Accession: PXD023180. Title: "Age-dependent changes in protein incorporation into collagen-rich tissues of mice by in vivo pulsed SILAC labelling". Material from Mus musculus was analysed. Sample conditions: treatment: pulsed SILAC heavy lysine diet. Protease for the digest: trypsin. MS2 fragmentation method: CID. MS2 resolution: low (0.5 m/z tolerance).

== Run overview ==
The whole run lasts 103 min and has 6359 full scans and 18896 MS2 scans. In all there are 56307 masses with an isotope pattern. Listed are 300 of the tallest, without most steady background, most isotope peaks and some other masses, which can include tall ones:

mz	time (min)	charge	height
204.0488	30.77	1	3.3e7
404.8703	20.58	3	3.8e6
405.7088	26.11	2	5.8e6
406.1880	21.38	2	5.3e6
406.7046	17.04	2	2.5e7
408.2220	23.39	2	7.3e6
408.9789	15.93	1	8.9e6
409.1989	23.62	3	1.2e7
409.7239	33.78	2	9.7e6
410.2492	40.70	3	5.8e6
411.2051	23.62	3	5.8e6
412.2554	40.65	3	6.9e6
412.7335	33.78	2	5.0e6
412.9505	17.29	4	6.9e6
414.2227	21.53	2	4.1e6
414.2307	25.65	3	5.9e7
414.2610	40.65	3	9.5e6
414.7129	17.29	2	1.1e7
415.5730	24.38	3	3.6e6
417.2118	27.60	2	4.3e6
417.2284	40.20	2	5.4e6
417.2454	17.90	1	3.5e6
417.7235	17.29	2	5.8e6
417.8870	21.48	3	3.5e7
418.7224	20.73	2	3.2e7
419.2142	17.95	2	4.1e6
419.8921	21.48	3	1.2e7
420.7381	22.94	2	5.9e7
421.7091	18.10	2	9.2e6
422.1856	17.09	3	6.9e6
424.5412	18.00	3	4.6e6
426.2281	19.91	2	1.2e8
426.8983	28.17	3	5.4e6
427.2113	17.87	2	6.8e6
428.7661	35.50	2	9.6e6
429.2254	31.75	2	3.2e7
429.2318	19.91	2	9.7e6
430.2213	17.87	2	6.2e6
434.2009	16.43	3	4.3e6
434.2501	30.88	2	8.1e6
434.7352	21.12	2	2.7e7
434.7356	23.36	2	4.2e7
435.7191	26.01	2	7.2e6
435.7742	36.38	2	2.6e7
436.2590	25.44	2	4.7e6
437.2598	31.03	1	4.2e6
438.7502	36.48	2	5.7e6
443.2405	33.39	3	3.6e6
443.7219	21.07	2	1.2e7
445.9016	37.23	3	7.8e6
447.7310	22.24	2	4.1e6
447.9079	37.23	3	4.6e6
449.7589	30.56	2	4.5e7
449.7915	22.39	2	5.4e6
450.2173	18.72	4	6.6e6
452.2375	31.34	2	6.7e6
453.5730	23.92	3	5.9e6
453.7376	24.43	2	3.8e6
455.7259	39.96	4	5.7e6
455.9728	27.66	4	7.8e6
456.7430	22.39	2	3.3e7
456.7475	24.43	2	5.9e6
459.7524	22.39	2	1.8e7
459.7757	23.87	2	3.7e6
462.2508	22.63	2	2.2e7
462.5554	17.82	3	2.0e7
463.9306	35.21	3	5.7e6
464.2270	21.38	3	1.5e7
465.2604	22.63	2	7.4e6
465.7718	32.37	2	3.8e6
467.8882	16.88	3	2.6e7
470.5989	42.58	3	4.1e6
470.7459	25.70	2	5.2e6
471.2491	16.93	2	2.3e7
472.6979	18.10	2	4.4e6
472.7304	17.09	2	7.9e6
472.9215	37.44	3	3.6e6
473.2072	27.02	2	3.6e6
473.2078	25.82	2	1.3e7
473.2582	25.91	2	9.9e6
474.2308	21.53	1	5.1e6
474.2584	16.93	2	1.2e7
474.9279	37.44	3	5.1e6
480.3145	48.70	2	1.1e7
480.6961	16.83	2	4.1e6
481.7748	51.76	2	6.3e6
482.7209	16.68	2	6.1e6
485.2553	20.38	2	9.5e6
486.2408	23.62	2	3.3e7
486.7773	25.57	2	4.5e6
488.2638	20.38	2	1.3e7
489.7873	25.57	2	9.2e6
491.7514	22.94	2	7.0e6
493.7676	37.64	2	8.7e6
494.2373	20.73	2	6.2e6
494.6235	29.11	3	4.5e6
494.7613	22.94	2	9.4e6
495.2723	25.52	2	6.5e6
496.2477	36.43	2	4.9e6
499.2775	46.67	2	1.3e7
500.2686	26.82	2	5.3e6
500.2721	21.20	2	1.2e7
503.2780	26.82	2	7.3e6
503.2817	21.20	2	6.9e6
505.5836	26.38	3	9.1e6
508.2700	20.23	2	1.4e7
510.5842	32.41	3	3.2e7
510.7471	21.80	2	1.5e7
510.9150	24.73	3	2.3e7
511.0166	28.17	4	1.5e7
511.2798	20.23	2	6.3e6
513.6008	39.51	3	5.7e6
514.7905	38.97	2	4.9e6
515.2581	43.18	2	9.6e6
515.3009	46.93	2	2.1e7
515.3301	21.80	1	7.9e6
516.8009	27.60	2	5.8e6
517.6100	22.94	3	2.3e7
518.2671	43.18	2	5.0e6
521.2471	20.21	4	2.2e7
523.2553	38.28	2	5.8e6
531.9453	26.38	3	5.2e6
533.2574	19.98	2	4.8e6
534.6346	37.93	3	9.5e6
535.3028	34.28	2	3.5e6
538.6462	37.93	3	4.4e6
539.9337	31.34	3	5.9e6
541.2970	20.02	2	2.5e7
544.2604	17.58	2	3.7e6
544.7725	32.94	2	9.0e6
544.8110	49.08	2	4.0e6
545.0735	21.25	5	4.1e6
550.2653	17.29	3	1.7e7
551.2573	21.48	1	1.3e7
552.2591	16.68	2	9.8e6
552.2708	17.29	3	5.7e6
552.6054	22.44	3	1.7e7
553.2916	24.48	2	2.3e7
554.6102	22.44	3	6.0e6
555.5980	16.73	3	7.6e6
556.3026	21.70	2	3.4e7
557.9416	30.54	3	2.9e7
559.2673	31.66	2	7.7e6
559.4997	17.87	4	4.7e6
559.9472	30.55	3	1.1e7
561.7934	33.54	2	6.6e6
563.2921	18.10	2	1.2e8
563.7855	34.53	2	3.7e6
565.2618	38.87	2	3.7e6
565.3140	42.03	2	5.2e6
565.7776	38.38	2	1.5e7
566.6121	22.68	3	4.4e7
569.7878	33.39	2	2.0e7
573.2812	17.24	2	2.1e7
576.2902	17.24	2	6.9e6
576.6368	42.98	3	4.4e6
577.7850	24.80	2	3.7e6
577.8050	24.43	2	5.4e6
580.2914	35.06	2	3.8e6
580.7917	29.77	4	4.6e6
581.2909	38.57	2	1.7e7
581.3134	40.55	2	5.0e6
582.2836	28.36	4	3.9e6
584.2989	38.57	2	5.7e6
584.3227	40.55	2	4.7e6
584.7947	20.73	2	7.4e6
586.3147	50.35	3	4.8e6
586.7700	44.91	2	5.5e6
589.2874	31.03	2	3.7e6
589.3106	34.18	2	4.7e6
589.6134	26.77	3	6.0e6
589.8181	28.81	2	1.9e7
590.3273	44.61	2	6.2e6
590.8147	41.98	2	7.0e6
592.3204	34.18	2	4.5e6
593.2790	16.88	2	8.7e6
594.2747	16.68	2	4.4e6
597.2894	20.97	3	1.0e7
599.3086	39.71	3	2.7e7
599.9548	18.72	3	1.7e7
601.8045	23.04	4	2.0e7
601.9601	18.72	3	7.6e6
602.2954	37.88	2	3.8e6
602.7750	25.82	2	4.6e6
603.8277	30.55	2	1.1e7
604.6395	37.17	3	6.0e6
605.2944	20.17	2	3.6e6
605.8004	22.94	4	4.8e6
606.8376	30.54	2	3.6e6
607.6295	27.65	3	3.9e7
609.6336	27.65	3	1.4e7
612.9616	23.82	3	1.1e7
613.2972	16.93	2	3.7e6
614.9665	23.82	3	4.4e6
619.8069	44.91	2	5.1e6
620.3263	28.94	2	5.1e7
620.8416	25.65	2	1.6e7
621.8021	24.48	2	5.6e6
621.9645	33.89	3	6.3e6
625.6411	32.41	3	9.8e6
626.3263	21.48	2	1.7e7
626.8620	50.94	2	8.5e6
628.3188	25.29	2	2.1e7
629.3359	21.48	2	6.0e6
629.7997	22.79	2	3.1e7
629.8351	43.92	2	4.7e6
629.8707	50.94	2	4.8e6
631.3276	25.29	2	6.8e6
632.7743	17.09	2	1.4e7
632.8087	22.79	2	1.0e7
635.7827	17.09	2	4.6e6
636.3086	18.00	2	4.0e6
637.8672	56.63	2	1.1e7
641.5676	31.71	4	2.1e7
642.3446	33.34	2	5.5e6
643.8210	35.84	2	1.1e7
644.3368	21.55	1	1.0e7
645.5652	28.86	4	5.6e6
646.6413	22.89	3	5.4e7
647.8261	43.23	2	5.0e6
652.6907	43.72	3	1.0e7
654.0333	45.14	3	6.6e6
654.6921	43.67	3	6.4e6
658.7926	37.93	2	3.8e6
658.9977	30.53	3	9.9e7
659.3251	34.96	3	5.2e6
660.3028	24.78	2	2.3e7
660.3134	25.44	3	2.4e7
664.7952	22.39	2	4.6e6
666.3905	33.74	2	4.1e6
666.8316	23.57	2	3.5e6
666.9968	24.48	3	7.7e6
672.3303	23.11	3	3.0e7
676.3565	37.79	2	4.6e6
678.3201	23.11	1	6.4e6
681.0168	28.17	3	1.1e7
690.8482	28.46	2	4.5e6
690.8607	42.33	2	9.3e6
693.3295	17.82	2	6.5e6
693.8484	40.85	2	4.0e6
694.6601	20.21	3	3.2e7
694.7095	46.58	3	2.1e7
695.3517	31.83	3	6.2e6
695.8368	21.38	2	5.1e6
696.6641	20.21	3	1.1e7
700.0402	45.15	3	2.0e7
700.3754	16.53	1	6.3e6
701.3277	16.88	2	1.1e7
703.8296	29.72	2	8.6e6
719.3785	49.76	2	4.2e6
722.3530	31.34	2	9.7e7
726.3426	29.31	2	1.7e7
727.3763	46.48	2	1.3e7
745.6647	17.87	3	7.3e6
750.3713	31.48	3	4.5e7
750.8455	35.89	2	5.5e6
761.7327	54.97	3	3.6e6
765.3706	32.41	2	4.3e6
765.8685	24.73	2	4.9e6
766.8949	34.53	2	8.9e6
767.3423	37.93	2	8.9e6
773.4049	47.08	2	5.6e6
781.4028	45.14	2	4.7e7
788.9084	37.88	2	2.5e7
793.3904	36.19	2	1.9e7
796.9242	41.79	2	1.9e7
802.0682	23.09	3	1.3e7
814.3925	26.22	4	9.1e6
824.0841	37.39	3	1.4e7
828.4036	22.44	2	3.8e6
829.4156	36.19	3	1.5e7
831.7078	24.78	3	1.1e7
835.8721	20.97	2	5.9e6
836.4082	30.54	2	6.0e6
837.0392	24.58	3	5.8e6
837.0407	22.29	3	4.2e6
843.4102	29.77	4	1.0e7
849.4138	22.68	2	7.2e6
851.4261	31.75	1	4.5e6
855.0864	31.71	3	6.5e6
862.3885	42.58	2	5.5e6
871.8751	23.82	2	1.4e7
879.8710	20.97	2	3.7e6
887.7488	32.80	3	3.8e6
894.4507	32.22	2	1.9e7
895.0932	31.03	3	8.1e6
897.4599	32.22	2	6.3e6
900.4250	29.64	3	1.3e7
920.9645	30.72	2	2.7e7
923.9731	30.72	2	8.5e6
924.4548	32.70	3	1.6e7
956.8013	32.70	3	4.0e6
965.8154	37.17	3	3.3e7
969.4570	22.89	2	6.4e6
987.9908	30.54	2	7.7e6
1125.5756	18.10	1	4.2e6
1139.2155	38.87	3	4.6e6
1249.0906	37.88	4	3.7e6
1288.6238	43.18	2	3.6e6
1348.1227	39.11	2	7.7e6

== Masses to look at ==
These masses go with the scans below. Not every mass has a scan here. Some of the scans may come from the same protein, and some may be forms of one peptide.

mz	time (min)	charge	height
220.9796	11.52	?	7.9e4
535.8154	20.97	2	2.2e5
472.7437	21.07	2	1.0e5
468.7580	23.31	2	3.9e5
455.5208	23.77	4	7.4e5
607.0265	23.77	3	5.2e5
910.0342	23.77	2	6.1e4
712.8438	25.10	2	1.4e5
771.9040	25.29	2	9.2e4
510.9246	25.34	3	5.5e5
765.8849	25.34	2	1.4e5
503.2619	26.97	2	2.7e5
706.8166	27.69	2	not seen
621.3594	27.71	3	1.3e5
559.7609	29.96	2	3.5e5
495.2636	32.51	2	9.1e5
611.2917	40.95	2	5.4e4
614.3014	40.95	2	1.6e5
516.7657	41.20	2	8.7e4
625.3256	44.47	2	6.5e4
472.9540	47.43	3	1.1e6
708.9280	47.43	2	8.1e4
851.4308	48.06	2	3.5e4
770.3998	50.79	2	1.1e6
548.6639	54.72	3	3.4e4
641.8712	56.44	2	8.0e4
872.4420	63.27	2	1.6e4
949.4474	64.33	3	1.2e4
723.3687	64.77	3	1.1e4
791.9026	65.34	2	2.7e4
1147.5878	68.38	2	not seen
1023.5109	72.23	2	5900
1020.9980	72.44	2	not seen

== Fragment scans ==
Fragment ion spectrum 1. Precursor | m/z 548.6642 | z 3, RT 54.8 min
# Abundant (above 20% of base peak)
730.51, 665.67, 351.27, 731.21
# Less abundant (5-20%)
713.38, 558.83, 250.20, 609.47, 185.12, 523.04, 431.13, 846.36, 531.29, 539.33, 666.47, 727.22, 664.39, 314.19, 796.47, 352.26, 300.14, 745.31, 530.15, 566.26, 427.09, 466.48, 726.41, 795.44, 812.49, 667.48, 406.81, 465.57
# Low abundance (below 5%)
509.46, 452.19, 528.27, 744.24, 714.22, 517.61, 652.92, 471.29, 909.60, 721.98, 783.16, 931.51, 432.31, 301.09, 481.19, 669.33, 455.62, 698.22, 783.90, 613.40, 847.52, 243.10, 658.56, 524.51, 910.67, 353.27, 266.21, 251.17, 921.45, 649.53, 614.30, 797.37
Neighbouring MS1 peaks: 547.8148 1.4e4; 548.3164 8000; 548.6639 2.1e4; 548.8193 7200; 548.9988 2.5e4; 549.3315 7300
Peptide call: ALELTGLK[+6.0201]VFGNEIK[+6.0201], probability 99%
Explained peaks: y2 +IK[+6.0201] 266.21, y5 +GNE 566.26, y6 +F 713.38, y7 +V 812.49, y10(2+) +GLK[+6.0201] 558.83, y11(2+) +T 609.47, y12(2+) +L 665.67, y13(2+) +E 730.51, b2 +AL 185.12, b3 +E 314.19, b5 +LT 528.27, b9 931.51, b9(2+) 466.48, b10-NH3(2+) or b10-H2O(2+) 531.29, y6 M+1 714.22

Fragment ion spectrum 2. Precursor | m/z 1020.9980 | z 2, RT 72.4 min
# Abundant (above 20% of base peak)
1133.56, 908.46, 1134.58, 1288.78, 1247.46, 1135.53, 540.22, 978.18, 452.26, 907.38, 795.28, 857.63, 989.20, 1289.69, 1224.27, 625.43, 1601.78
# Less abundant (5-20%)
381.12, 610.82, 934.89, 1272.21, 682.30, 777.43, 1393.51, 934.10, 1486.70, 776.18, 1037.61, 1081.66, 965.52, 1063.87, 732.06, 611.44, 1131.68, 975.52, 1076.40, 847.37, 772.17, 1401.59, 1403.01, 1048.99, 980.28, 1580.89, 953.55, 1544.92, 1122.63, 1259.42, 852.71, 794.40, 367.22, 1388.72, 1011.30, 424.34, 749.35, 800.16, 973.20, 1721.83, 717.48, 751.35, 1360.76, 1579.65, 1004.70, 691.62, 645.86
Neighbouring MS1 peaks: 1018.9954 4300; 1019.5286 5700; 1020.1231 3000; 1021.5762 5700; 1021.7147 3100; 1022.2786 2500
Peptide call: IEFEQFLPMMQ[+0.9840]AISNNK, probability 35%
Explained peaks: y9 1037.61, y11 +LP 1247.46, b6 794.40, b7 +L 907.38, b13 1579.65, b6-H2O 776.18, b6-NH3 777.43

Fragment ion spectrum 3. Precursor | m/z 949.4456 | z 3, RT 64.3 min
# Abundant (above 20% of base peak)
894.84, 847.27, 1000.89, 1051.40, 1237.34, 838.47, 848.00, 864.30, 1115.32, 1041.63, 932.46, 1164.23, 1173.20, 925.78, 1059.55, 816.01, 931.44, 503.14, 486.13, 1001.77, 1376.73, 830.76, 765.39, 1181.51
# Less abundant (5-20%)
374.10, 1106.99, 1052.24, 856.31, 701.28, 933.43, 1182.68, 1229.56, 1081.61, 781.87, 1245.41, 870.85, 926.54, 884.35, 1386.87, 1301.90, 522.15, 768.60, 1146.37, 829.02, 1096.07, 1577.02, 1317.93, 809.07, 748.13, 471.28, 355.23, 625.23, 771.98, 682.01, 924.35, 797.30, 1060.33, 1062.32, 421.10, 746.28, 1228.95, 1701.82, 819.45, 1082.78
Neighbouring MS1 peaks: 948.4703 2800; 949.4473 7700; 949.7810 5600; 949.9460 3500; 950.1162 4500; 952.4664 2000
Peptide call: DEEEDQTLVNLDTYTSDLHFQISK[+6.0201], probability 90%
Explained peaks: y6 765.39, y10 1181.51, y15(2+) 894.84, y17(2+) +LV 1000.89, y18(2+) +T 1051.40, y19(2+) +Q 1115.32, y21(2+) +ED 1237.34, y22(2+) +E 1301.90, b3 +DEE 374.10, b4 +E 503.14, b6 +DQ 746.28, b7 +T 847.27, b9 +LV 1059.55, b15(2+) 884.35, b18(2+) +SDL 1041.63, y13-H2O(2+) 771.98, b12(2+) or y18(3+) 701.28, y10 M+1 1182.68

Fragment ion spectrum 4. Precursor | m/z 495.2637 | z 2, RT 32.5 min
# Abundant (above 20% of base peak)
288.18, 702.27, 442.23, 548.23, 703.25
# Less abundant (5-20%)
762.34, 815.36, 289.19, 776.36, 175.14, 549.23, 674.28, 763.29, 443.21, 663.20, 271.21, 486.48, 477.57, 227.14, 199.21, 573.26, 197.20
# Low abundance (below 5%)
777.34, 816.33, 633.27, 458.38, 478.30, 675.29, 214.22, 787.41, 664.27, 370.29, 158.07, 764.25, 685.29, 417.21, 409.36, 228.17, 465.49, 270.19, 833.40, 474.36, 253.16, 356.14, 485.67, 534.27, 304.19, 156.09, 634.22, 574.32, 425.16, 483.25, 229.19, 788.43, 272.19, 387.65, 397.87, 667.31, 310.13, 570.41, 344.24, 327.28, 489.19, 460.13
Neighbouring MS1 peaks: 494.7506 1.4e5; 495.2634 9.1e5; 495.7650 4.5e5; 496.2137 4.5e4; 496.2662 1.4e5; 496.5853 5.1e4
Peptide call: GRLDMELR, probability 99%
Explained peaks: y1 +R 175.14, y2 +L 288.18, y3 +E 417.21, y4 +M 548.23, y5 +D 663.20, y6 +L 776.36, b2 +GR 214.22, b4 +LD 442.23, b5 +M 573.26, b6 +E 702.27, b7 +L 815.36, y1-NH3 158.07, y2-H2O 270.19, y2-NH3 271.21, b2-NH3 197.20, b6-NH3 685.29, a6 674.28, a7 787.41, b4 M+1 443.21, y4 M+1 549.23, b5 M+1 574.32, y5 M+1 664.27, b6 M+1 703.25, y6 M+1 777.34, b7 M+1 816.33

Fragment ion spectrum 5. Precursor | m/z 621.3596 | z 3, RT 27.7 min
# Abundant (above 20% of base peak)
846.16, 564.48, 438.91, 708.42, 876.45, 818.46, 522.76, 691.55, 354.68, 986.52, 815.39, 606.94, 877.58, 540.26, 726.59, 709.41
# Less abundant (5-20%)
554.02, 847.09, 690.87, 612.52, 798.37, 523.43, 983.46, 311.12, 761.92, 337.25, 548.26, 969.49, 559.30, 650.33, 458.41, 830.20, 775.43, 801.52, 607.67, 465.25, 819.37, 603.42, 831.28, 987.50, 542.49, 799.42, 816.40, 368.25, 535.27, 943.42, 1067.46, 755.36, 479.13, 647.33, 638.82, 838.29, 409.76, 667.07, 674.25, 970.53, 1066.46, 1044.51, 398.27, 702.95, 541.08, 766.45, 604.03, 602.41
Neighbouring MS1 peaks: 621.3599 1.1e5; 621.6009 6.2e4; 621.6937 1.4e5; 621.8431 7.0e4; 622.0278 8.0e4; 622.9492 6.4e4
Peptide call: [+43.0058]-KPAAAPAPAPAPAPAPAKPK, probability 80%
Explained peaks: y5 540.26, y7 +PA 708.42, y7(2+) 354.68, y9 +PA 876.45, y9(2+) 438.91, y11 +PA 1044.51, y11(2+) 522.76, y13(2+) +PA 606.94, y15(2+) +PA 690.87, y16(2+) +A 726.59, y17(2+) +A 761.92, y19(2+) +PA 846.16, y19(3+) 564.48, b7 650.33, b9 +PA 818.46, b9(2+) 409.76, b10(2+) +P 458.41, b11 +A 986.52, b12(2+) +P 542.49, b5-NH3 465.25, y5 M+1 541.08, y7 M+1 709.41, b9 M+1 819.37, y9 M+1 877.58, b11 M+1 987.50

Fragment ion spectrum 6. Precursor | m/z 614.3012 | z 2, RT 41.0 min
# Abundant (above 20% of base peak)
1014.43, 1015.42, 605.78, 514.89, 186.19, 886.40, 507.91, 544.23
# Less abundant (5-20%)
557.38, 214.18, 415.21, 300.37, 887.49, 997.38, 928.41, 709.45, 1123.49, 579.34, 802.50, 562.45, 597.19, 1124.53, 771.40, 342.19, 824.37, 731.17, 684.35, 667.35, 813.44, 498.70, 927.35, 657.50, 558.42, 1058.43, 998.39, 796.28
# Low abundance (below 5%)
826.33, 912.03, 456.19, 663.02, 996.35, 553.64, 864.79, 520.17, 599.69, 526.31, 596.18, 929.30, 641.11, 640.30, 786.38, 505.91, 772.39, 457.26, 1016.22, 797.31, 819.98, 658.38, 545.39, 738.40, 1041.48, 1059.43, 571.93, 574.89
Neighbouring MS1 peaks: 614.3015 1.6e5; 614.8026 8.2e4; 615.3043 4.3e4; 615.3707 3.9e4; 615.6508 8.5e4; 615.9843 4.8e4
Peptide call: NVQDNLEDFK[+6.0201], probability 99%
Explained peaks: y2 +FK[+6.0201] 300.37, y3 +D 415.21, y4 +E 544.23, y5 +L 657.50, y6 +N 771.40, y7 +D 886.40, y8 +Q 1014.43, y8(2+) 507.91, y9(2+) +V 557.38, b2 +NV 214.18, b3 +Q 342.19, b4 +D 457.26, b6 +NL 684.35, b7 +E 813.44, b8 +D 928.41, y4-H2O 526.31, y5-NH3 640.30, y8-NH3 997.38, b6-NH3 667.35, b7-NH3 796.28, b9-NH3 1058.43, a2 186.19, p-H2O(2+) 605.78, y4 M+1 545.39, y5 M+1 658.38, y6 M+1 772.39, b7-NH3 M+1 797.31, y7 M+1 887.49, b8 M+1 929.30, y8-NH3 M+1 998.39, y8 M+1 1015.42, b9-NH3 M+1 1059.43

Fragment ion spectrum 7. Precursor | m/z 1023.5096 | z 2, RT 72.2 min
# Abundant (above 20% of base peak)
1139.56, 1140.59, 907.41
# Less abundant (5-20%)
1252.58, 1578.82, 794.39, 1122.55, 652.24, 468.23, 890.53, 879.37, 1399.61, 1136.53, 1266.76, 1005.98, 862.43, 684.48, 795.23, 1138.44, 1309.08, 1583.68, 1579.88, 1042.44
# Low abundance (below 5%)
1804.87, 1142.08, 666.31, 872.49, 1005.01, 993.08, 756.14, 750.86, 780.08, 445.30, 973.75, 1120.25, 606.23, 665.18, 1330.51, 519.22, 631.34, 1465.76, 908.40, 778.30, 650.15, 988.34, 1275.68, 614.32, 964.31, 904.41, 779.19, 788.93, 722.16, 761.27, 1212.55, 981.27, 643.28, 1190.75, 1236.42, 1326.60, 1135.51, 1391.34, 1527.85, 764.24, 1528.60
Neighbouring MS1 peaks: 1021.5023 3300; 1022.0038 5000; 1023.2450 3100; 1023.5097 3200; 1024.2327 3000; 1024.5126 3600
Peptide call: IEFEQFLPMMQAISNNK[+6.0201], probability 99%
Explained peaks: y4 468.23, y6 +AI 652.24, y9 +MMQ 1042.44, y10 +P 1139.56, y11 +L 1252.58, y12 +F 1399.61, y13 +Q 1527.85, b4 519.22, b6 +QF 794.39, b7 +L 907.41, b9 +PM 1135.51, b12 +MQA 1465.76, b13 +I 1578.82, y10-NH3 1122.55, b7-NH3 890.53, a7 879.37, b6 M+1 795.23, b7 M+1 908.40, y10 M+1 1140.59, b13 M+1 1579.88

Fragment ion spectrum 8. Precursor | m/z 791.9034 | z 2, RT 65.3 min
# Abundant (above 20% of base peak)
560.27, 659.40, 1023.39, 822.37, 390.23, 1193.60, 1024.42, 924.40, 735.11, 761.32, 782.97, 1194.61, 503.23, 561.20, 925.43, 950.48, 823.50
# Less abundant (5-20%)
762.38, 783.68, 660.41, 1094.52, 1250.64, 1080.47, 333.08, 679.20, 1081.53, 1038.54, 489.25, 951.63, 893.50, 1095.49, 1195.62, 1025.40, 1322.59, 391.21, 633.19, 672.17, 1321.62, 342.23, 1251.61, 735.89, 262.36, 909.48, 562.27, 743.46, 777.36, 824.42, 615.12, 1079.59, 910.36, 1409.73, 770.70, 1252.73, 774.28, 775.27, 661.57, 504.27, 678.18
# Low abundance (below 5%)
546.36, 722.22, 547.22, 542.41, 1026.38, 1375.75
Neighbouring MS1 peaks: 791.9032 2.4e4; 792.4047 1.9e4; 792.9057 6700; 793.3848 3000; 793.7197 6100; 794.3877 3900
Peptide call: [+43.0058]-ALGGFGSGAYVGLGASR, probability 90%
Explained peaks: y3 +ASR 333.08, y4 +G 390.23, y5 +L 503.23, y6 +G 560.27, y7 +V 659.40, y8 +Y 822.37, y9 +A 893.50, y10 +G 950.48, y12 +GS 1094.52, y15(2+) +GGF 678.18, y16(2+) +L 735.11, b4 342.23, b5 +F 489.25, b6 +G 546.36, b7 +S 633.19, b9 +GA 761.32, b10 +Y 924.40, b11 +V 1023.39, b12 +G 1080.47, b13 +L 1193.60, b14 +G 1250.64, b15 +A 1321.62, y6-H2O 542.41, b7-H2O 615.12, b9-H2O 743.46, p-H2O(2+) 782.97, y4 M+1 391.21, y5 M+1 504.27, y6 M+1 561.20, y7 M+1 660.41, b9 M+1 762.38, y8 M+1 823.50, b10 M+1 925.43, y10 M+1 951.63, b11 M+1 1024.42, b12 M+1 1081.53, y12 M+1 1095.49, b13 M+1 1194.61, b14 M+1 1251.61

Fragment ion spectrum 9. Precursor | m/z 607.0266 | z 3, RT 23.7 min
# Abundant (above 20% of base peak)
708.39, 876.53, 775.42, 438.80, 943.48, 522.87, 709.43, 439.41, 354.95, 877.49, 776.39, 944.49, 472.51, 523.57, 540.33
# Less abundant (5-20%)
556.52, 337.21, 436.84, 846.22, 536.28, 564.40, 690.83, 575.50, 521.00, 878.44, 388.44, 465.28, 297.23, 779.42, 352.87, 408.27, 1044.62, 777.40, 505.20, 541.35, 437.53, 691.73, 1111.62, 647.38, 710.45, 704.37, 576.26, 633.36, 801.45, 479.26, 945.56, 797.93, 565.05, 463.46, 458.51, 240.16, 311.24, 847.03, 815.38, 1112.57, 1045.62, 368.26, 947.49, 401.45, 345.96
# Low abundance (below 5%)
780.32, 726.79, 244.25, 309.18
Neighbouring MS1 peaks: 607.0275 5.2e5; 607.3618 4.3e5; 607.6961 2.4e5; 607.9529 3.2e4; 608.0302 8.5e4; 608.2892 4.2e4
Peptide call: KPAAAPAPAPAPAPAPAKPK, probability 99%
Explained peaks: y2 +PK 244.25, y5 +PAK 540.33, y7 +PA 708.39, y7(2+) 354.95, y8 +A 779.42, y9 +P 876.53, y9(2+) 438.80, y10 +A 947.49, y11 +P 1044.62, y11(2+) 522.87, y15(2+) 690.83, y18(2+) +AAA 797.93, y19(2+) +P 846.22, y19(3+) 564.40, b3 +KPA 297.23, b4 +A 368.26, b6 +AP 536.28, b8 +AP 704.37, b8(2+) 352.87, b9 +A 775.42, b9(2+) 388.44, b10(2+) +P 436.84, b11 +A 943.48, b11(2+) 472.51, b12(2+) +P 521.00, b13 +A 1111.62, b13(2+) 556.52, y5 M+1 541.35, y7 M+1 709.43, b9 M+1 776.39, y8 M+1 780.32, y9 M+1 877.49, b11 M+1 944.49, y11 M+1 1045.62, b13 M+1 1112.57

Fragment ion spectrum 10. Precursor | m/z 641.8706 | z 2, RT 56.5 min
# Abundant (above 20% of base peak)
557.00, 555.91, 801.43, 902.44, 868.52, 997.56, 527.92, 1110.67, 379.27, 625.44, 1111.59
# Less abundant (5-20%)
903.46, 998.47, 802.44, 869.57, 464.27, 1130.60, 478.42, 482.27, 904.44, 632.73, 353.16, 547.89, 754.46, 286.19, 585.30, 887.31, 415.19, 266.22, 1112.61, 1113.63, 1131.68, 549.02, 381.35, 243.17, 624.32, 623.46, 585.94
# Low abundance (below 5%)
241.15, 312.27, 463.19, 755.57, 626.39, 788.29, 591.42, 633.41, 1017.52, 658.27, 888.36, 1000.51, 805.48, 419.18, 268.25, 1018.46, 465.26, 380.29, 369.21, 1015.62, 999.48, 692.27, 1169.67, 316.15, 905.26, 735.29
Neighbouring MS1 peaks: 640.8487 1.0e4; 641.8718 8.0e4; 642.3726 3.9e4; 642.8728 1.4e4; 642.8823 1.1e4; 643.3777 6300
Peptide call: TALENEFVLLK[+6.0201], probability 99%
Explained peaks: y2 +LK[+6.0201] 266.22, y3 +L 379.27, y4 +V 478.42, y5 +F 625.44, y6 +E 754.46, y7 +N 868.52, y8 +E 997.56, y9 +L 1110.67, y9(2+) 555.91, y10(2+) +A 591.42, b3 +TAL 286.19, b4 +E 415.19, b6 +NE 658.27, b7 +F 805.48, b8 +V 904.44, b9 +L 1017.52, b10 +L 1130.60, b3-H2O 268.25, b7-NH3 788.29, b8-NH3 887.31, b9-NH3 1000.51, p-H2O(2+) 632.73, y3 M+1 380.29, y5 M+1 626.39, y6 M+1 755.57, y7 M+1 869.57, b8-NH3 M+1 888.36, b8 M+1 905.26, y8 M+1 998.47, b9 M+1 1018.46, y9 M+1 1111.59, b10 M+1 1131.68

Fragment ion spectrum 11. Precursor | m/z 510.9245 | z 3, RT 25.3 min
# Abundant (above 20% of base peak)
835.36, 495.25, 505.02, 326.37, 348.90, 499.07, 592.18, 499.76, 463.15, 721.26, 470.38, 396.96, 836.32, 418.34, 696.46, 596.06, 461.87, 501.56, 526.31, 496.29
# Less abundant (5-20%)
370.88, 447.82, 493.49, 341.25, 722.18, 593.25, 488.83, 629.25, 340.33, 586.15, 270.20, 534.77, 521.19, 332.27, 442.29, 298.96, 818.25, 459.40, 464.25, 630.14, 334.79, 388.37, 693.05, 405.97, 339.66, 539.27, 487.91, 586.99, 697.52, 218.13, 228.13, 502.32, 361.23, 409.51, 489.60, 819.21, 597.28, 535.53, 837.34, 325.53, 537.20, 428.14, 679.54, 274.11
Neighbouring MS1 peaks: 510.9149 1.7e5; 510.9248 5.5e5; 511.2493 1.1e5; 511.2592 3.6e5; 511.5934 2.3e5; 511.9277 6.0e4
Peptide call: KVLGNPSNEEMNAK, probability 99%
Explained peaks: y2 +AK 218.13, y3 +N 332.27, y4 +M 463.15, y5 +E 592.18, y6 +E 721.26, y6(2+) 361.23, y7 +N 835.36, y7(2+) 418.34, y11(2+) 596.06, b2 +KV 228.13, b3 +L 341.25, b7 696.46, b7(2+) 348.90, b8(2+) +N 405.97, b9(2+) +E 470.38, b10(2+) +E 534.77, b5-NH3 495.25, b7-H2O(2+) 339.66, b13(2+) or y13-H2O(2+) 693.05, p-H2O(3+) 505.02, y4 M+1 464.25, b5-NH3 M+1 496.29, y5 M+1 593.25, b7 M+1 697.52, y6 M+1 722.18, y7 M+1 836.32

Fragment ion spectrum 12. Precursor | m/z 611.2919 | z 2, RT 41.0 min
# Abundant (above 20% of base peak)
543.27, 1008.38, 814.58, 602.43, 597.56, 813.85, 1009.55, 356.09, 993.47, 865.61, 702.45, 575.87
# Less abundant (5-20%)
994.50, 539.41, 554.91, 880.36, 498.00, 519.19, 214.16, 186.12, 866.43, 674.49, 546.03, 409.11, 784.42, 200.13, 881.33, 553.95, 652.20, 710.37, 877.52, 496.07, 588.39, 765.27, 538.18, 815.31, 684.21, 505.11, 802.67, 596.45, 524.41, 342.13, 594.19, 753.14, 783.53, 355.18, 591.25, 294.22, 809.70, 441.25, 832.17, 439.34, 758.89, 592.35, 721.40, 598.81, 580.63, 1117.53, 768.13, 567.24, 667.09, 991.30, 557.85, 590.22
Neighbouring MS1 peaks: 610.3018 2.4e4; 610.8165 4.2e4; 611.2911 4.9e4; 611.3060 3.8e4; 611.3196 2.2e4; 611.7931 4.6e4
Against scan 6, this peptide measures about 6.02 Da lighter. The peaks in common include scan 6's b2, b3 and b6. Shifted by that mass: that scan's y2 to 294.22, y3 to 409.11, y4 to 538.18, y6 to 765.27, y7 to 880.36.
Peptide call: NVQDNLEDFK, probability 99%
Explained peaks: y2 +FK 294.22, y3 +D 409.11, y4 +E 538.18, y6 +NL 765.27, y7 +D 880.36, y8 +Q 1008.38, b2 +NV 214.16, b3 +Q 342.13, b6 +DNL 684.21, y8-NH3 991.30, b4-H2O 439.34, a2 186.12, p-H2O(2+) 602.43, y7 M+1 881.33, y8 M+1 1009.55

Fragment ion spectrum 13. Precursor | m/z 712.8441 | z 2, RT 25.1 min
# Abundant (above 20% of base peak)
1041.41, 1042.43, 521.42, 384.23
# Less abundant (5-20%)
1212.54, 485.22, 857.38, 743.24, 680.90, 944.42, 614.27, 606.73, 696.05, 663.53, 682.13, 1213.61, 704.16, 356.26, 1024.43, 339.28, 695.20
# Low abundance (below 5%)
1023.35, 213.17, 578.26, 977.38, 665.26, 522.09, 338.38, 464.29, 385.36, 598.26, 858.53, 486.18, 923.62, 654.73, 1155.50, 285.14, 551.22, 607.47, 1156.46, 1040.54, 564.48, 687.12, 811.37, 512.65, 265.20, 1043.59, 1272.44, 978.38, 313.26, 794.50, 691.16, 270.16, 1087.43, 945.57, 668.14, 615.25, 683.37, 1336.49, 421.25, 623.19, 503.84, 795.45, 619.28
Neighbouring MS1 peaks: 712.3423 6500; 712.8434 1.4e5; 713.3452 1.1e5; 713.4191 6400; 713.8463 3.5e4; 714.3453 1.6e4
Peptide call: VLGNPSNEEM[+15.9949]NAK[+6.0201], probability 99%
Explained peaks: y4 485.22, y5 +E 614.27, y6 +E 743.24, y7 +N 857.38, y8 +S 944.42, y9 +P 1041.41, y9(2+) 521.42, y10 +N 1155.50, y10(2+) 578.26, y11 +G 1212.54, y11(2+) 606.73, y12(2+) +L 663.53, b2 +VL 213.17, b3 +G 270.16, b4 +N 384.23, b8 811.37, b10 +EM[+15.9949] 1087.43, b12 +NA 1272.44, y9-H2O 1023.35, y9-NH3 1024.43, b5-NH3 464.29, b6-NH3 551.22, b7-NH3 665.26, b8-NH3 794.50, a4 356.26, b4 M+1 385.36, y4 M+1 486.18, y5 M+1 615.25, y7 M+1 858.53, y8 M+1 945.57, y9 M+1 1042.43, y10 M+1 1156.46, y11 M+1 1213.61

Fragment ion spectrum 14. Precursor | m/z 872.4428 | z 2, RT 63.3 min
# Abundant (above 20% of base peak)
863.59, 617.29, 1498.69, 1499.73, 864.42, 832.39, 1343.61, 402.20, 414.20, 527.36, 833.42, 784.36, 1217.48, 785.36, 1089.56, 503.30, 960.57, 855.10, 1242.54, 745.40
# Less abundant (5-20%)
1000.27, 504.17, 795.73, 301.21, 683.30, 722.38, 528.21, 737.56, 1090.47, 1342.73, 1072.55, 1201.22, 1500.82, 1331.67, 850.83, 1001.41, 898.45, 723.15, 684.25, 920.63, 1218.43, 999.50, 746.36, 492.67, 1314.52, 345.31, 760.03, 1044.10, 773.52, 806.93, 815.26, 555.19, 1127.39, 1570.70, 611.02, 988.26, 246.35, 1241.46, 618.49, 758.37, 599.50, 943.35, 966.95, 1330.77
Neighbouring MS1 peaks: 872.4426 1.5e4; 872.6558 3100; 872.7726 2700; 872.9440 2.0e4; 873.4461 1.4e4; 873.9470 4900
Peptide call: [+43.0058]-WALLQEQSQNTGVAR, probability 90%
Explained peaks: y3 +VAR 345.31, y4 +G 402.20, y5 +T 503.30, y6 +N 617.29, y7 +Q 745.40, y8 +S 832.39, y9 +Q 960.57, y10 +E 1089.56, y11 +Q 1217.48, y12 +L 1330.77, y13(2+) +L 722.38, y14(2+) +A 758.37, b2 +[+43.0058]-WA 301.21, b3 +L 414.20, b4 +L 527.36, b6 +QE 784.36, b8 +QS 999.50, b9 +Q 1127.39, b10 +N 1241.46, b11 +T 1342.73, b13 +GV 1498.69, p-H2O(2+) 863.59, b4 M+1 528.21, y6 M+1 618.49, y7 M+1 746.36, y10 M+1 1090.47, y11 M+1 1218.43, b13 M+1 1499.73

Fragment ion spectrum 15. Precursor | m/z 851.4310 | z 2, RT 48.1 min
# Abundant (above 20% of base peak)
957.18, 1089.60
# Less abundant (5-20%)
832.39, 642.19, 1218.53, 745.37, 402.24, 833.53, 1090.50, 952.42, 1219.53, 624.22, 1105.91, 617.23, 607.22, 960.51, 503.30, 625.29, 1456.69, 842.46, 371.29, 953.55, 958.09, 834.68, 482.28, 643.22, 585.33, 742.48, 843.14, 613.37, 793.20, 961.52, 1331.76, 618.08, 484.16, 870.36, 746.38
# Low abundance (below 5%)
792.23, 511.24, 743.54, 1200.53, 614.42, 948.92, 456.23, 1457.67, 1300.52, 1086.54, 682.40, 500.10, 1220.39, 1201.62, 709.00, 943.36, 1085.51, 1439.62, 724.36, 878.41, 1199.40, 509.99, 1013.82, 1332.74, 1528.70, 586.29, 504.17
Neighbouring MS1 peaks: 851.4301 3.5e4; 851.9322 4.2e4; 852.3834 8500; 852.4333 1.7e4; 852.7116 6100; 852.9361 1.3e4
Relative to scan 14, this peptide measures about 42.02 Da lighter. Recurring here: that scan's y4, y5, y6, y7, y8, y9 and y10. Moved by the same mass: scan 14's b6 to 742.48, b9 to 1085.51, b11 to 1300.52, b13 to 1456.69.
Peptide call: WALLQ[+0.9840]EQSQNTGVAR, probability 95%
Explained peaks: y4 402.24, y5 +T 503.30, y6 +N 617.23, y7 +Q 745.37, y8 +S 832.39, y9 +Q 960.51, y10 +E 1089.60, y11 +Q[+0.9840] 1218.53, y12 +L 1331.76, b3 +WAL 371.29, b4 +L 484.16, b5 +Q[+0.9840] 613.37, b6 +E 742.48, b7 +Q 870.36, b9 +SQ 1085.51, b11 +NT 1300.52, b13 +GV 1456.69, y9-NH3 943.36, y11-H2O 1200.53, b6-H2O 724.36, b13-NH3 1439.62, a4 456.23, a5 585.33, y5 M+1 504.17, y7 M+1 746.38, y9 M+1 961.52, y10 M+1 1090.50, y11 M+1 1219.53, y12 M+1 1332.74, b13 M+1 1457.67

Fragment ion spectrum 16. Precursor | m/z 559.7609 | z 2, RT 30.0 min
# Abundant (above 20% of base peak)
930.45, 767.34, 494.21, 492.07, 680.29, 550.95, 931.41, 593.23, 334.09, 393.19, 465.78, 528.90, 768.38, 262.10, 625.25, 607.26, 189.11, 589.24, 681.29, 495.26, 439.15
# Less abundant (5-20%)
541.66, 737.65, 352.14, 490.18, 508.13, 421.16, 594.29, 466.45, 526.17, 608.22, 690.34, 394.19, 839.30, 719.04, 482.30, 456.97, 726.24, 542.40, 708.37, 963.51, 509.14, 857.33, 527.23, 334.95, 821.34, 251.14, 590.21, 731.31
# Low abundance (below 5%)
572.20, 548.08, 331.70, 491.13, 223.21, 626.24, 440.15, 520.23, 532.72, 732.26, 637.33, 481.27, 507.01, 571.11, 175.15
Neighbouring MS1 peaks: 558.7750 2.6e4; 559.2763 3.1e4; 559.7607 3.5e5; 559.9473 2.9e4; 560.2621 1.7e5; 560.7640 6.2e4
Peptide call: TSYSSVTMSR, probability 99%
Explained peaks: y1 +R 175.15, y2 +S 262.10, y3 +M 393.19, y4 +T 494.21, y5 +V 593.23, y6 +S 680.29, y7 +S 767.34, y8 +Y 930.45, y8(2+) 465.78, b2 +TS 189.11, b3 +Y 352.14, b4 +S 439.15, b5 +S 526.17, b6 +V 625.25, b7 +T 726.24, b8 +M 857.33, b3-H2O 334.09, b4-H2O 421.16, b5-H2O 508.13, b6-H2O 607.26, b7-H2O 708.37, b8-H2O 839.30, p-H2O(2+) 550.95, y3 M+1 394.19, b4 M+1 440.15, y4 M+1 495.26, y5 M+1 594.29, b6-H2O M+1 608.22, b6 M+1 626.24, y6 M+1 681.29, y7 M+1 768.38, y8 M+1 931.41

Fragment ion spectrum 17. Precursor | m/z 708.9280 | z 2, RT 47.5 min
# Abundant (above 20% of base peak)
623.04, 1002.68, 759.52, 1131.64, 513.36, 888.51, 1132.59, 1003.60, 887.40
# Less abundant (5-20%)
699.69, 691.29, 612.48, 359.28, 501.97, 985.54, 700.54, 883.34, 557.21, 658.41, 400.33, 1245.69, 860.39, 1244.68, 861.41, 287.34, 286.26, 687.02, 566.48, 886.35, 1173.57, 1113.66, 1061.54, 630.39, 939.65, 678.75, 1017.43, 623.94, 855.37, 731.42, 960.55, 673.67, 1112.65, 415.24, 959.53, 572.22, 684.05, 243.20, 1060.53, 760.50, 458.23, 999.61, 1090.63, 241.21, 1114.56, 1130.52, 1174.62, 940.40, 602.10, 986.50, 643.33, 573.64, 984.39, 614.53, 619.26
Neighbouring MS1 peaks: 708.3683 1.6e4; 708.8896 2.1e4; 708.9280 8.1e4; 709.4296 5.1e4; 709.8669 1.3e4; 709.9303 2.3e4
Compared with scan 10, this peptide measures about 134.11 Da heavier. The peaks in common include scan 10's b3, b4, b9 and b10. Moved by the same mass: that scan's y2 to 400.33 (y3 here), y3 to 513.36 (y4 here), y4 to 612.48 (y5 here), y5 to 759.52 (y6 here), y6 to 888.51 (y7 here).
Peptide call: TALENEFVLLK[+6.0201]K[+6.0201], probability 99%
Explained peaks: y2 +K[+6.0201]K[+6.0201] 287.34, y3 +L 400.33, y4 +L 513.36, y5 +V 612.48, y6 +F 759.52, y7 +E 888.51, y8 +N 1002.68, y8(2+) 501.97, y9 +E 1131.64, y9(2+) 566.48, y10 +L 1244.68, y10(2+) 623.04, b3 +TAL 286.26, b4 +E 415.24, b9 1017.43, b10 +L 1130.52, b8-H2O 886.35, b8-NH3 887.40, b10-H2O 1112.65, y11(2+) or b6 658.41, y9-H2O or b10-NH3 1113.66, y6 M+1 760.50, y8 M+1 1003.60, y9 M+1 1132.59

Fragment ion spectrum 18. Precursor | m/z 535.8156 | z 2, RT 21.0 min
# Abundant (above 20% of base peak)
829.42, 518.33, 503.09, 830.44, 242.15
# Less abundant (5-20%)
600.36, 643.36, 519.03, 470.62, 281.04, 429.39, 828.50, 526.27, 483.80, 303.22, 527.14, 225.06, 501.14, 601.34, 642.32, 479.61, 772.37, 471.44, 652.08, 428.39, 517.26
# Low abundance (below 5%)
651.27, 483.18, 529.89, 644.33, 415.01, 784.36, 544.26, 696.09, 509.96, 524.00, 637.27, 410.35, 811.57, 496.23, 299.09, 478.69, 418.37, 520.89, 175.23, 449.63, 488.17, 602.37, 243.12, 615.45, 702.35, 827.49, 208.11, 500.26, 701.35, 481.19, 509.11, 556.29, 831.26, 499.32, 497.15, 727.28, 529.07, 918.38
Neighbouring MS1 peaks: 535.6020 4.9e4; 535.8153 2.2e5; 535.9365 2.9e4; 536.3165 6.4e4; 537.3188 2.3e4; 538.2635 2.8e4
Peptide call: LQGEVDAAK[+6.0201]K[+6.0201], probability 99%
Explained peaks: y4 429.39, y5 +D 544.26, y6 +V 643.36, y7 +E 772.37, y8 +G 829.42, b2 +LQ 242.15, b3 +G 299.09, b6 +EVD 642.32, b8 +AA 784.36, b9 +K[+6.0201] 918.38, y5-H2O 526.27, b2-NH3 225.06, b3-H2O 281.04, y6 M+1 644.33, y8 M+1 830.44

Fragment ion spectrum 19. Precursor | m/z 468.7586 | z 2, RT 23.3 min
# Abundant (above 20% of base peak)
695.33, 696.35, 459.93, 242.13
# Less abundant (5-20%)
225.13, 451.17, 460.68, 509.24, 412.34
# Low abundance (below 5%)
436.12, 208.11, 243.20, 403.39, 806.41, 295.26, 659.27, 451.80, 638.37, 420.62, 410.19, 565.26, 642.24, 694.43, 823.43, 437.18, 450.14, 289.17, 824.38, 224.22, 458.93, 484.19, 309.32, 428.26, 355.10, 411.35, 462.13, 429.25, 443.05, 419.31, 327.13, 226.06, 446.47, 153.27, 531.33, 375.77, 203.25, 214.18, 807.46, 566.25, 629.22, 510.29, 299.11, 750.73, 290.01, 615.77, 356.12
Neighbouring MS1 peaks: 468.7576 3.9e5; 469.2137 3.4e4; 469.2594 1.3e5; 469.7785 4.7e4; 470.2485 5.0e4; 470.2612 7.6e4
Against scan 18, the neutral mass is about 134.11 Da lighter. Recurring here: that scan's b2 and b6. Shifted by that mass: scan 18's y4 to 295.26 (y3 here), y7 to 638.37 (y6 here), y8 to 695.33 (y7 here).
Peptide call: LQGEVDAAK[+6.0201], probability 99%
Explained peaks: y3 +AAK[+6.0201] 295.26, y6 +EVD 638.37, y7 +G 695.33, y8 +Q 823.43, y8(2+) 412.34, b2 +LQ 242.13, b6 642.24, y8-NH3 806.41, b2-NH3 225.13, p-H2O(2+) 459.93, y7 M+1 696.35, y8-NH3 M+1 807.46

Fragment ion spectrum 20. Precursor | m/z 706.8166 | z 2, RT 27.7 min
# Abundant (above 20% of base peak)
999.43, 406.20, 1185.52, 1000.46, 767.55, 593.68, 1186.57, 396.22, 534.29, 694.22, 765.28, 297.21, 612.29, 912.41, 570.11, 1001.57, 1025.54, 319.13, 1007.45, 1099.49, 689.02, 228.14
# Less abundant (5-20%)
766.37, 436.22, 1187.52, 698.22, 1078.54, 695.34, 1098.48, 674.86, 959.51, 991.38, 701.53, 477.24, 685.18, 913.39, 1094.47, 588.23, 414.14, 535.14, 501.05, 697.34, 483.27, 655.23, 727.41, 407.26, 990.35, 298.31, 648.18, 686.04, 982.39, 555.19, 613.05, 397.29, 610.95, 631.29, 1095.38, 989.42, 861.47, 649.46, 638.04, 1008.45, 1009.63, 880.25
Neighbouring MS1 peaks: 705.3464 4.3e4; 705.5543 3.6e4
Peptide call: NISVSM[+15.9949]AC[+57.0215]GASSGR, probability 99%
Explained peaks: y3 +SGR 319.13, y4 +S 406.20, y5 +A 477.24, y6 +G 534.29, y7 +C[+57.0215] 694.22, y8 +A 765.28, y9 +M[+15.9949] 912.41, y10 +S 999.43, y11 +V 1098.48, y12 +S 1185.52, y12(2+) 593.68, b2 +NI 228.14, b4 +SV 414.14, b6 +SM[+15.9949] 648.18, b10 1007.45, b11 +S 1094.47, y10-NH3 982.39, b3-H2O 297.21, b4-H2O 396.22, b5-H2O 483.27, b6-NH3 631.29, b8-H2O 861.47, b10-H2O 989.42, b10-NH3 990.35, y4 M+1 407.26, y6 M+1 535.14, y7 M+1 695.34, y8 M+1 766.37, y9 M+1 913.39, y10 M+1 1000.46, b10 M+1 1008.45, b11 M+1 1095.38, y12 M+1 1186.57

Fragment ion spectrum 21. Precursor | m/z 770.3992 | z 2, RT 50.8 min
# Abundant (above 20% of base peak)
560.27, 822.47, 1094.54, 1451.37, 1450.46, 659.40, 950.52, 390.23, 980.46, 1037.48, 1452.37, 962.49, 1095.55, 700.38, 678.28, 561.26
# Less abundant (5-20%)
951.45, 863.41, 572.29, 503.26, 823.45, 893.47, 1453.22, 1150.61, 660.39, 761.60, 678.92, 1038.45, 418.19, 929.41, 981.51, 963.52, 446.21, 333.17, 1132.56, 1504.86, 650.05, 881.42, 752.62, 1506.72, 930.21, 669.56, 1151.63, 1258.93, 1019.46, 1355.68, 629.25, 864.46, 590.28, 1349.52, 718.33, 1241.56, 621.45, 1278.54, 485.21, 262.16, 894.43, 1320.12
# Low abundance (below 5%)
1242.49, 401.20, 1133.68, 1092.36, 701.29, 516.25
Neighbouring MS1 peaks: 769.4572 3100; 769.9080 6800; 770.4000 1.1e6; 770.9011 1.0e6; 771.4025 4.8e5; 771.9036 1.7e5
Against scan 8, the neutral mass is about 43.01 Da lighter. Shared peaks include scan 8's y4, y6, y7, y8, y9, y10, y12 and y15(2+). Moved by the same mass: that scan's b5 to 446.21, b7 to 590.28, b9 to 718.33, b10 to 881.42, b11 to 980.46.
Peptide call: ALGGFGSGAYVGLGASR, probability 99%
Explained peaks: y2 +SR 262.16, y3 +A 333.17, y4 +G 390.23, y6 +GL 560.27, y7 +V 659.40, y8 +Y 822.47, y9 +A 893.47, y10 +G 950.52, y12 +GS 1094.54, y13 +F 1241.56, y13(2+) 621.45, y14(2+) +G 650.05, y15 +G 1355.68, y15(2+) 678.28, b5 446.21, b7 +GS 590.28, b9 +GA 718.33, b10 +Y 881.42, b11 +V 980.46, b13 +GL 1150.61, b15 +GA 1278.54, b6-H2O 485.21, b7-H2O 572.29, b8-H2O 629.25, b9-H2O 700.38, b10-H2O 863.41, b11-H2O 962.49, b13-H2O 1132.56, a5 418.19, b6 or y5 503.26, y11 or b12 1037.48, p-H2O(2+) 761.60, y6 M+1 561.26, y7 M+1 660.39, b9-H2O M+1 701.29, y8 M+1 823.45, b10-H2O M+1 864.46, y9 M+1 894.43, y10 M+1 951.45, b11-H2O M+1 963.52, b11 M+1 981.51, y12 M+1 1095.55, b13-H2O M+1 1133.68, b13 M+1 1151.63, y13 M+1 1242.49

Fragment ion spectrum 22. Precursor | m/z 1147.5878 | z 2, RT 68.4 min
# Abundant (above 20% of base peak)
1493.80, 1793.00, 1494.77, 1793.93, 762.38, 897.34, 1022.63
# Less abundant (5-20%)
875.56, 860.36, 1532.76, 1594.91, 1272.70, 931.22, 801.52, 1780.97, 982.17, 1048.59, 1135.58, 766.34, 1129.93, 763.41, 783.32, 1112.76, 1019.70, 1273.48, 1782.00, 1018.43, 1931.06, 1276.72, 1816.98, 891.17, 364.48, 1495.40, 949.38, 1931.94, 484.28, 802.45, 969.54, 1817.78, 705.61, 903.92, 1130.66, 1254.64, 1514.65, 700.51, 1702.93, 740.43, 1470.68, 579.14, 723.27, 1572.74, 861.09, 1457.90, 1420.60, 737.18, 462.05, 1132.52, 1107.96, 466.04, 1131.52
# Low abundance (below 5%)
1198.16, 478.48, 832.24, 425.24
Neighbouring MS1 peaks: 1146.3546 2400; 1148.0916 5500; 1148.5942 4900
Peptide call: VEGSEPTTPFNLFIGNLNPNK[+6.0201], probability 99%
Explained peaks: y4 478.48, y6 +NL 705.61, y7 +G 762.38, y8 +I 875.56, y9 +F 1022.63, y10 +L 1135.58, y13 +PFN 1493.80, y14 +T 1594.91, y16 +PT 1793.00, y16(2+) 897.34, b7 700.51, b8 +T 801.52, b12 1272.70, b14 +FI 1532.76, b17 +GNL 1816.98, b18 +N 1931.06, b5-H2O 484.28, b8-H2O 783.32, b12-H2O 1254.64, b14-H2O 1514.65, b15-NH3 1572.74, y7 M+1 763.41, b8 M+1 802.45, y13 M+1 1494.77, y16 M+1 1793.93, b17 M+1 1817.78, b18 M+1 1931.94

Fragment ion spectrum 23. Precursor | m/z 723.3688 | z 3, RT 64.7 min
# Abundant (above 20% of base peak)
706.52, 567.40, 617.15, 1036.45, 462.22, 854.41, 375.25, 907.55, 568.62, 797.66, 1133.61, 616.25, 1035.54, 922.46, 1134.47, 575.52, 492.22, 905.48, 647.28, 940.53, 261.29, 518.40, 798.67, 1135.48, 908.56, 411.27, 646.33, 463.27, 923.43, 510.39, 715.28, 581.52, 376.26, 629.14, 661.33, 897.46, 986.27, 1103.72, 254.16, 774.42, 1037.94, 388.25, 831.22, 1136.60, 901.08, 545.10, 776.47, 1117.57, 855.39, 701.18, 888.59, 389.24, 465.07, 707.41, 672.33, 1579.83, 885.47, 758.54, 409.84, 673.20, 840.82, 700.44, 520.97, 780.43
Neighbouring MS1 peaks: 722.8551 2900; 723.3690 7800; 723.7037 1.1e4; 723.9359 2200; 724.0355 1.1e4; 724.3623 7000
Peptide call: KIEFEQFLPMMQAISNNK, probability 99%
Explained peaks: y2 +NK 261.29, y3 +N 375.25, y4 +S 462.22, y5 +I 575.52, y6 +A 646.33, y7 +Q 774.42, y8 +M 905.48, y9 +M 1036.45, y10 +P 1133.61, y10(2+) 567.40, b5 647.28, b7 +QF 922.46, b8 +L 1035.54, b13(2+) 797.66, b14(2+) +I 854.41, b15(2+) +S 897.46, b15-H2O(2+) 888.59, b4 or b8(2+) 518.40, b7 M+1 923.43, y10 M+1 1134.47

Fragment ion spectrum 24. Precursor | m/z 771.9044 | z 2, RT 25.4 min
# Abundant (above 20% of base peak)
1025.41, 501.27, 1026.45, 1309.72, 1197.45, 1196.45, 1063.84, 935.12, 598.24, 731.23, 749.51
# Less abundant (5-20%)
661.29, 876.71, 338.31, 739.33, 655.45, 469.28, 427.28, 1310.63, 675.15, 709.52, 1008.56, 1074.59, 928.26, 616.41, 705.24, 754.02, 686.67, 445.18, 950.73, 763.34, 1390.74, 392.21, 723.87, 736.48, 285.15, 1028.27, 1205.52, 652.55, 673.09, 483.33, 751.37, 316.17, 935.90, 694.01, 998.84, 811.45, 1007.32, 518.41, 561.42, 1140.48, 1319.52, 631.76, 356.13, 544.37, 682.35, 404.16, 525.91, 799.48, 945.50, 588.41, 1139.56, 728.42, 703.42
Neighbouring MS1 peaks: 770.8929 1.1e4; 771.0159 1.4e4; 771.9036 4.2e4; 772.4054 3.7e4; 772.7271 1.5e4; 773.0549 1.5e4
Peptide call: K[+6.0201]VLGNPSNEEMNAK[+6.0201], probability 99%
Explained peaks: y3 +NAK[+6.0201] 338.31, y4 +M 469.28, y5 +E 598.24, y8 +SNE 928.26, y9 +P 1025.41, y10 +N 1139.56, y11 +G 1196.45, y12 +L 1309.72, y12(2+) 655.45, b4 404.16, b5 +N 518.41, b9 945.50, b10 +E 1074.59, b11 +M 1205.52, b12 +N 1319.52, b13 +A 1390.74, b5-NH3 501.27, b8-NH3 799.48, y9 M+1 1026.45, y12 M+1 1310.63

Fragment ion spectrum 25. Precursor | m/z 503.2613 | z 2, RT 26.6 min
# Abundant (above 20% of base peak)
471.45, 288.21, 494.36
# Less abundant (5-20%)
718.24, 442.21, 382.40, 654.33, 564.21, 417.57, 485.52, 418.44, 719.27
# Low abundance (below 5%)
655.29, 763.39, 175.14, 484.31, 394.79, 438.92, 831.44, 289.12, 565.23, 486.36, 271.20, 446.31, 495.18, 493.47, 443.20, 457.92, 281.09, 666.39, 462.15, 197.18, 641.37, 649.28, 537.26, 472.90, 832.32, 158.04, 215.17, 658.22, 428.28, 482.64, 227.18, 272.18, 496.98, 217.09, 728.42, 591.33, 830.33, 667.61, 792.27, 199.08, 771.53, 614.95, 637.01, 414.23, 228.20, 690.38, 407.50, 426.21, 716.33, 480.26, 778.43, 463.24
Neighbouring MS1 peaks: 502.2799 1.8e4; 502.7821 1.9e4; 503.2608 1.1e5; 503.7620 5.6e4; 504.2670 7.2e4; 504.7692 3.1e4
Compared with scan 4, this peptide measures about 16.00 Da heavier. The peaks in common include scan 4's b4, y1 and y2. Moved by the same mass: scan 4's b6 to 718.24, b7 to 831.44, y4 to 564.21.
Peptide call: GRLDM[+15.9949]ELR, probability 98%
Explained peaks: y1 +R 175.14, y2 +L 288.21, y4 +M[+15.9949]E 564.21, b4 442.21, b6 +M[+15.9949]E 718.24, b7 +L 831.44, y2-NH3 271.20, p-H2O(2+) 494.36, b4 M+1 443.20, y4 M+1 565.23, b6 M+1 719.27, b7 M+1 832.32

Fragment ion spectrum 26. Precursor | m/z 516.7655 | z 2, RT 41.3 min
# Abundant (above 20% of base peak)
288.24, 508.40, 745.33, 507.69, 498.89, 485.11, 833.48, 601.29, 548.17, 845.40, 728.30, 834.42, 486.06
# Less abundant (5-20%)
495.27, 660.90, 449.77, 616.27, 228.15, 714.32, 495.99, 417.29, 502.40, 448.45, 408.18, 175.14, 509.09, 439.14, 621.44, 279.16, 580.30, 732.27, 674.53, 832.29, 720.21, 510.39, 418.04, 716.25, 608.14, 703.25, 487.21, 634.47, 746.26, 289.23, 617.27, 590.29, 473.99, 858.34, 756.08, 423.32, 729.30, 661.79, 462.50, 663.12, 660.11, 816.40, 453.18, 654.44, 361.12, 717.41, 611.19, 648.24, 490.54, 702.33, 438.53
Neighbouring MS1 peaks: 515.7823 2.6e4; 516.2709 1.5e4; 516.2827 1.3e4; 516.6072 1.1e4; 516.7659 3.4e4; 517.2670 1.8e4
Compared with scan 4, this peptide measures about 43.00 Da heavier. Shared peaks include scan 4's y1, y2, y3 and y4. Shifted by that mass: scan 4's b4 to 485.11, b5 to 616.27, b6 to 745.33, b7 to 858.34.
Peptide call: [+43.0058]-GRLDMELR, probability 70%
Explained peaks: y1 +R 175.14, y2 +L 288.24, y3 +E 417.29, y4 +M 548.17, b4 485.11, b5 +M 616.27, b6 +E 745.33, b7 +L 858.34, b6-NH3 728.30, p-H2O(2+) 507.69, b6-NH3 M+1 729.30, b6 M+1 746.26

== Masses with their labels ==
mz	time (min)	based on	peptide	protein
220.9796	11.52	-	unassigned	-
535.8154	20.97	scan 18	LQGEVDAAK[+6.0201]K[+6.0201]	Krt79 (or a close relative)
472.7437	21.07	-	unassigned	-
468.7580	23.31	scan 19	LQGEVDAAK[+6.0201]	Krt79 (or a close relative)
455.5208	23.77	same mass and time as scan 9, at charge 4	KPAAAPAPAPAPAPAPAKPK	Myl1
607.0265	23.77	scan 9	KPAAAPAPAPAPAPAPAKPK	Myl1
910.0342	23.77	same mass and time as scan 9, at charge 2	KPAAAPAPAPAPAPAPAKPK	Myl1
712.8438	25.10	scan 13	VLGNPSNEEM[+15.9949]NAK[+6.0201]	Myl1
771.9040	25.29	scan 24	K[+6.0201]VLGNPSNEEMNAK[+6.0201]	Myl1
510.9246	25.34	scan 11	KVLGNPSNEEMNAK	Myl1
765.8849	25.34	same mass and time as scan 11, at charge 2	KVLGNPSNEEMNAK	Myl1
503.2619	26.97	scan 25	GRLDM[+15.9949]ELR	Krt79 (or a close relative)
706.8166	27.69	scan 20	NISVSM[+15.9949]AC[+57.0215]GASSGR	Krt79 (or a close relative)
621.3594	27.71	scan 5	[+43.0058]-KPAAAPAPAPAPAPAPAKPK (uncertain)	Myl1, if the peptide is right
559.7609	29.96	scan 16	TSYSSVTMSR	Krt79 (or a close relative)
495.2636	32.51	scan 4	GRLDMELR	Krt79 (or a close relative)
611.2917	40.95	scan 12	NVQDNLEDFK	Krt79 (or a close relative)
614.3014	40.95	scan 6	NVQDNLEDFK[+6.0201]	Krt79 (or a close relative)
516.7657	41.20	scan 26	[+43.0058]-GRLDMELR (uncertain)	Krt79 (or a close relative), if the peptide is right
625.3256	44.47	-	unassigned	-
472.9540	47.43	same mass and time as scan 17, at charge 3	TALENEFVLLK[+6.0201]K[+6.0201]	Krt79 (or a close relative)
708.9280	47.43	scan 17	TALENEFVLLK[+6.0201]K[+6.0201]	Krt79 (or a close relative)
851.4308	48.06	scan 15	WALLQ[+0.9840]EQSQNTGVAR	Krt79 (or a close relative)
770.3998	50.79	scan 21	ALGGFGSGAYVGLGASR	Krt79 (or a close relative)
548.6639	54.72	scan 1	ALELTGLK[+6.0201]VFGNEIK[+6.0201]	Ncl
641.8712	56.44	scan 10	TALENEFVLLK[+6.0201]	Krt79 (or a close relative)
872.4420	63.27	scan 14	[+43.0058]-WALLQEQSQNTGVAR	Krt79 (or a close relative)
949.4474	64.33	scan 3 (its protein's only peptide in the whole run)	DEEEDQTLVNLDTYTSDLHFQISK[+6.0201]	Hnrnpul2 (rests on one peptide)
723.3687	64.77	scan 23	KIEFEQFLPMMQAISNNK	Myl1
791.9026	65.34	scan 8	[+43.0058]-ALGGFGSGAYVGLGASR	Krt79 (or a close relative)
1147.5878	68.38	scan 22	VEGSEPTTPFNLFIGNLNPNK[+6.0201]	Ncl
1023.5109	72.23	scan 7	IEFEQFLPMMQAISNNK[+6.0201]	Myl1
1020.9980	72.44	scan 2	IEFEQFLPMMQ[+0.9840]AISNNK (only a guess)	Myl1, if the peptide is right

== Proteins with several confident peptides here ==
- Scans 1 and 22: 2 peptides of Nucleolin (Ncl, P09405). These scans cover residues 300-320 and 365-379 of its 707 residues.
- Scans 4, 6, 8, 10, 12, 14, 15, 16, 17, 18, 19, 20, 21 and 25: 10 peptides of Keratin, type II cytoskeletal 79 (Krt79, Q8VED5). These scans cover residues 31-40, 69-99, 171-185, 210-227, 238-249 and 368-377 of its 531 residues. Scan 26 may belong here too.
- Scans 7, 9, 11, 13, 23 and 24: 5 peptides of Myosin light chain 1/3, skeletal muscle isoform (Myl1, P05977). These scans cover residues 9-28 and 87-118 of its 188 residues. Scans 2 and 5 may belong here too.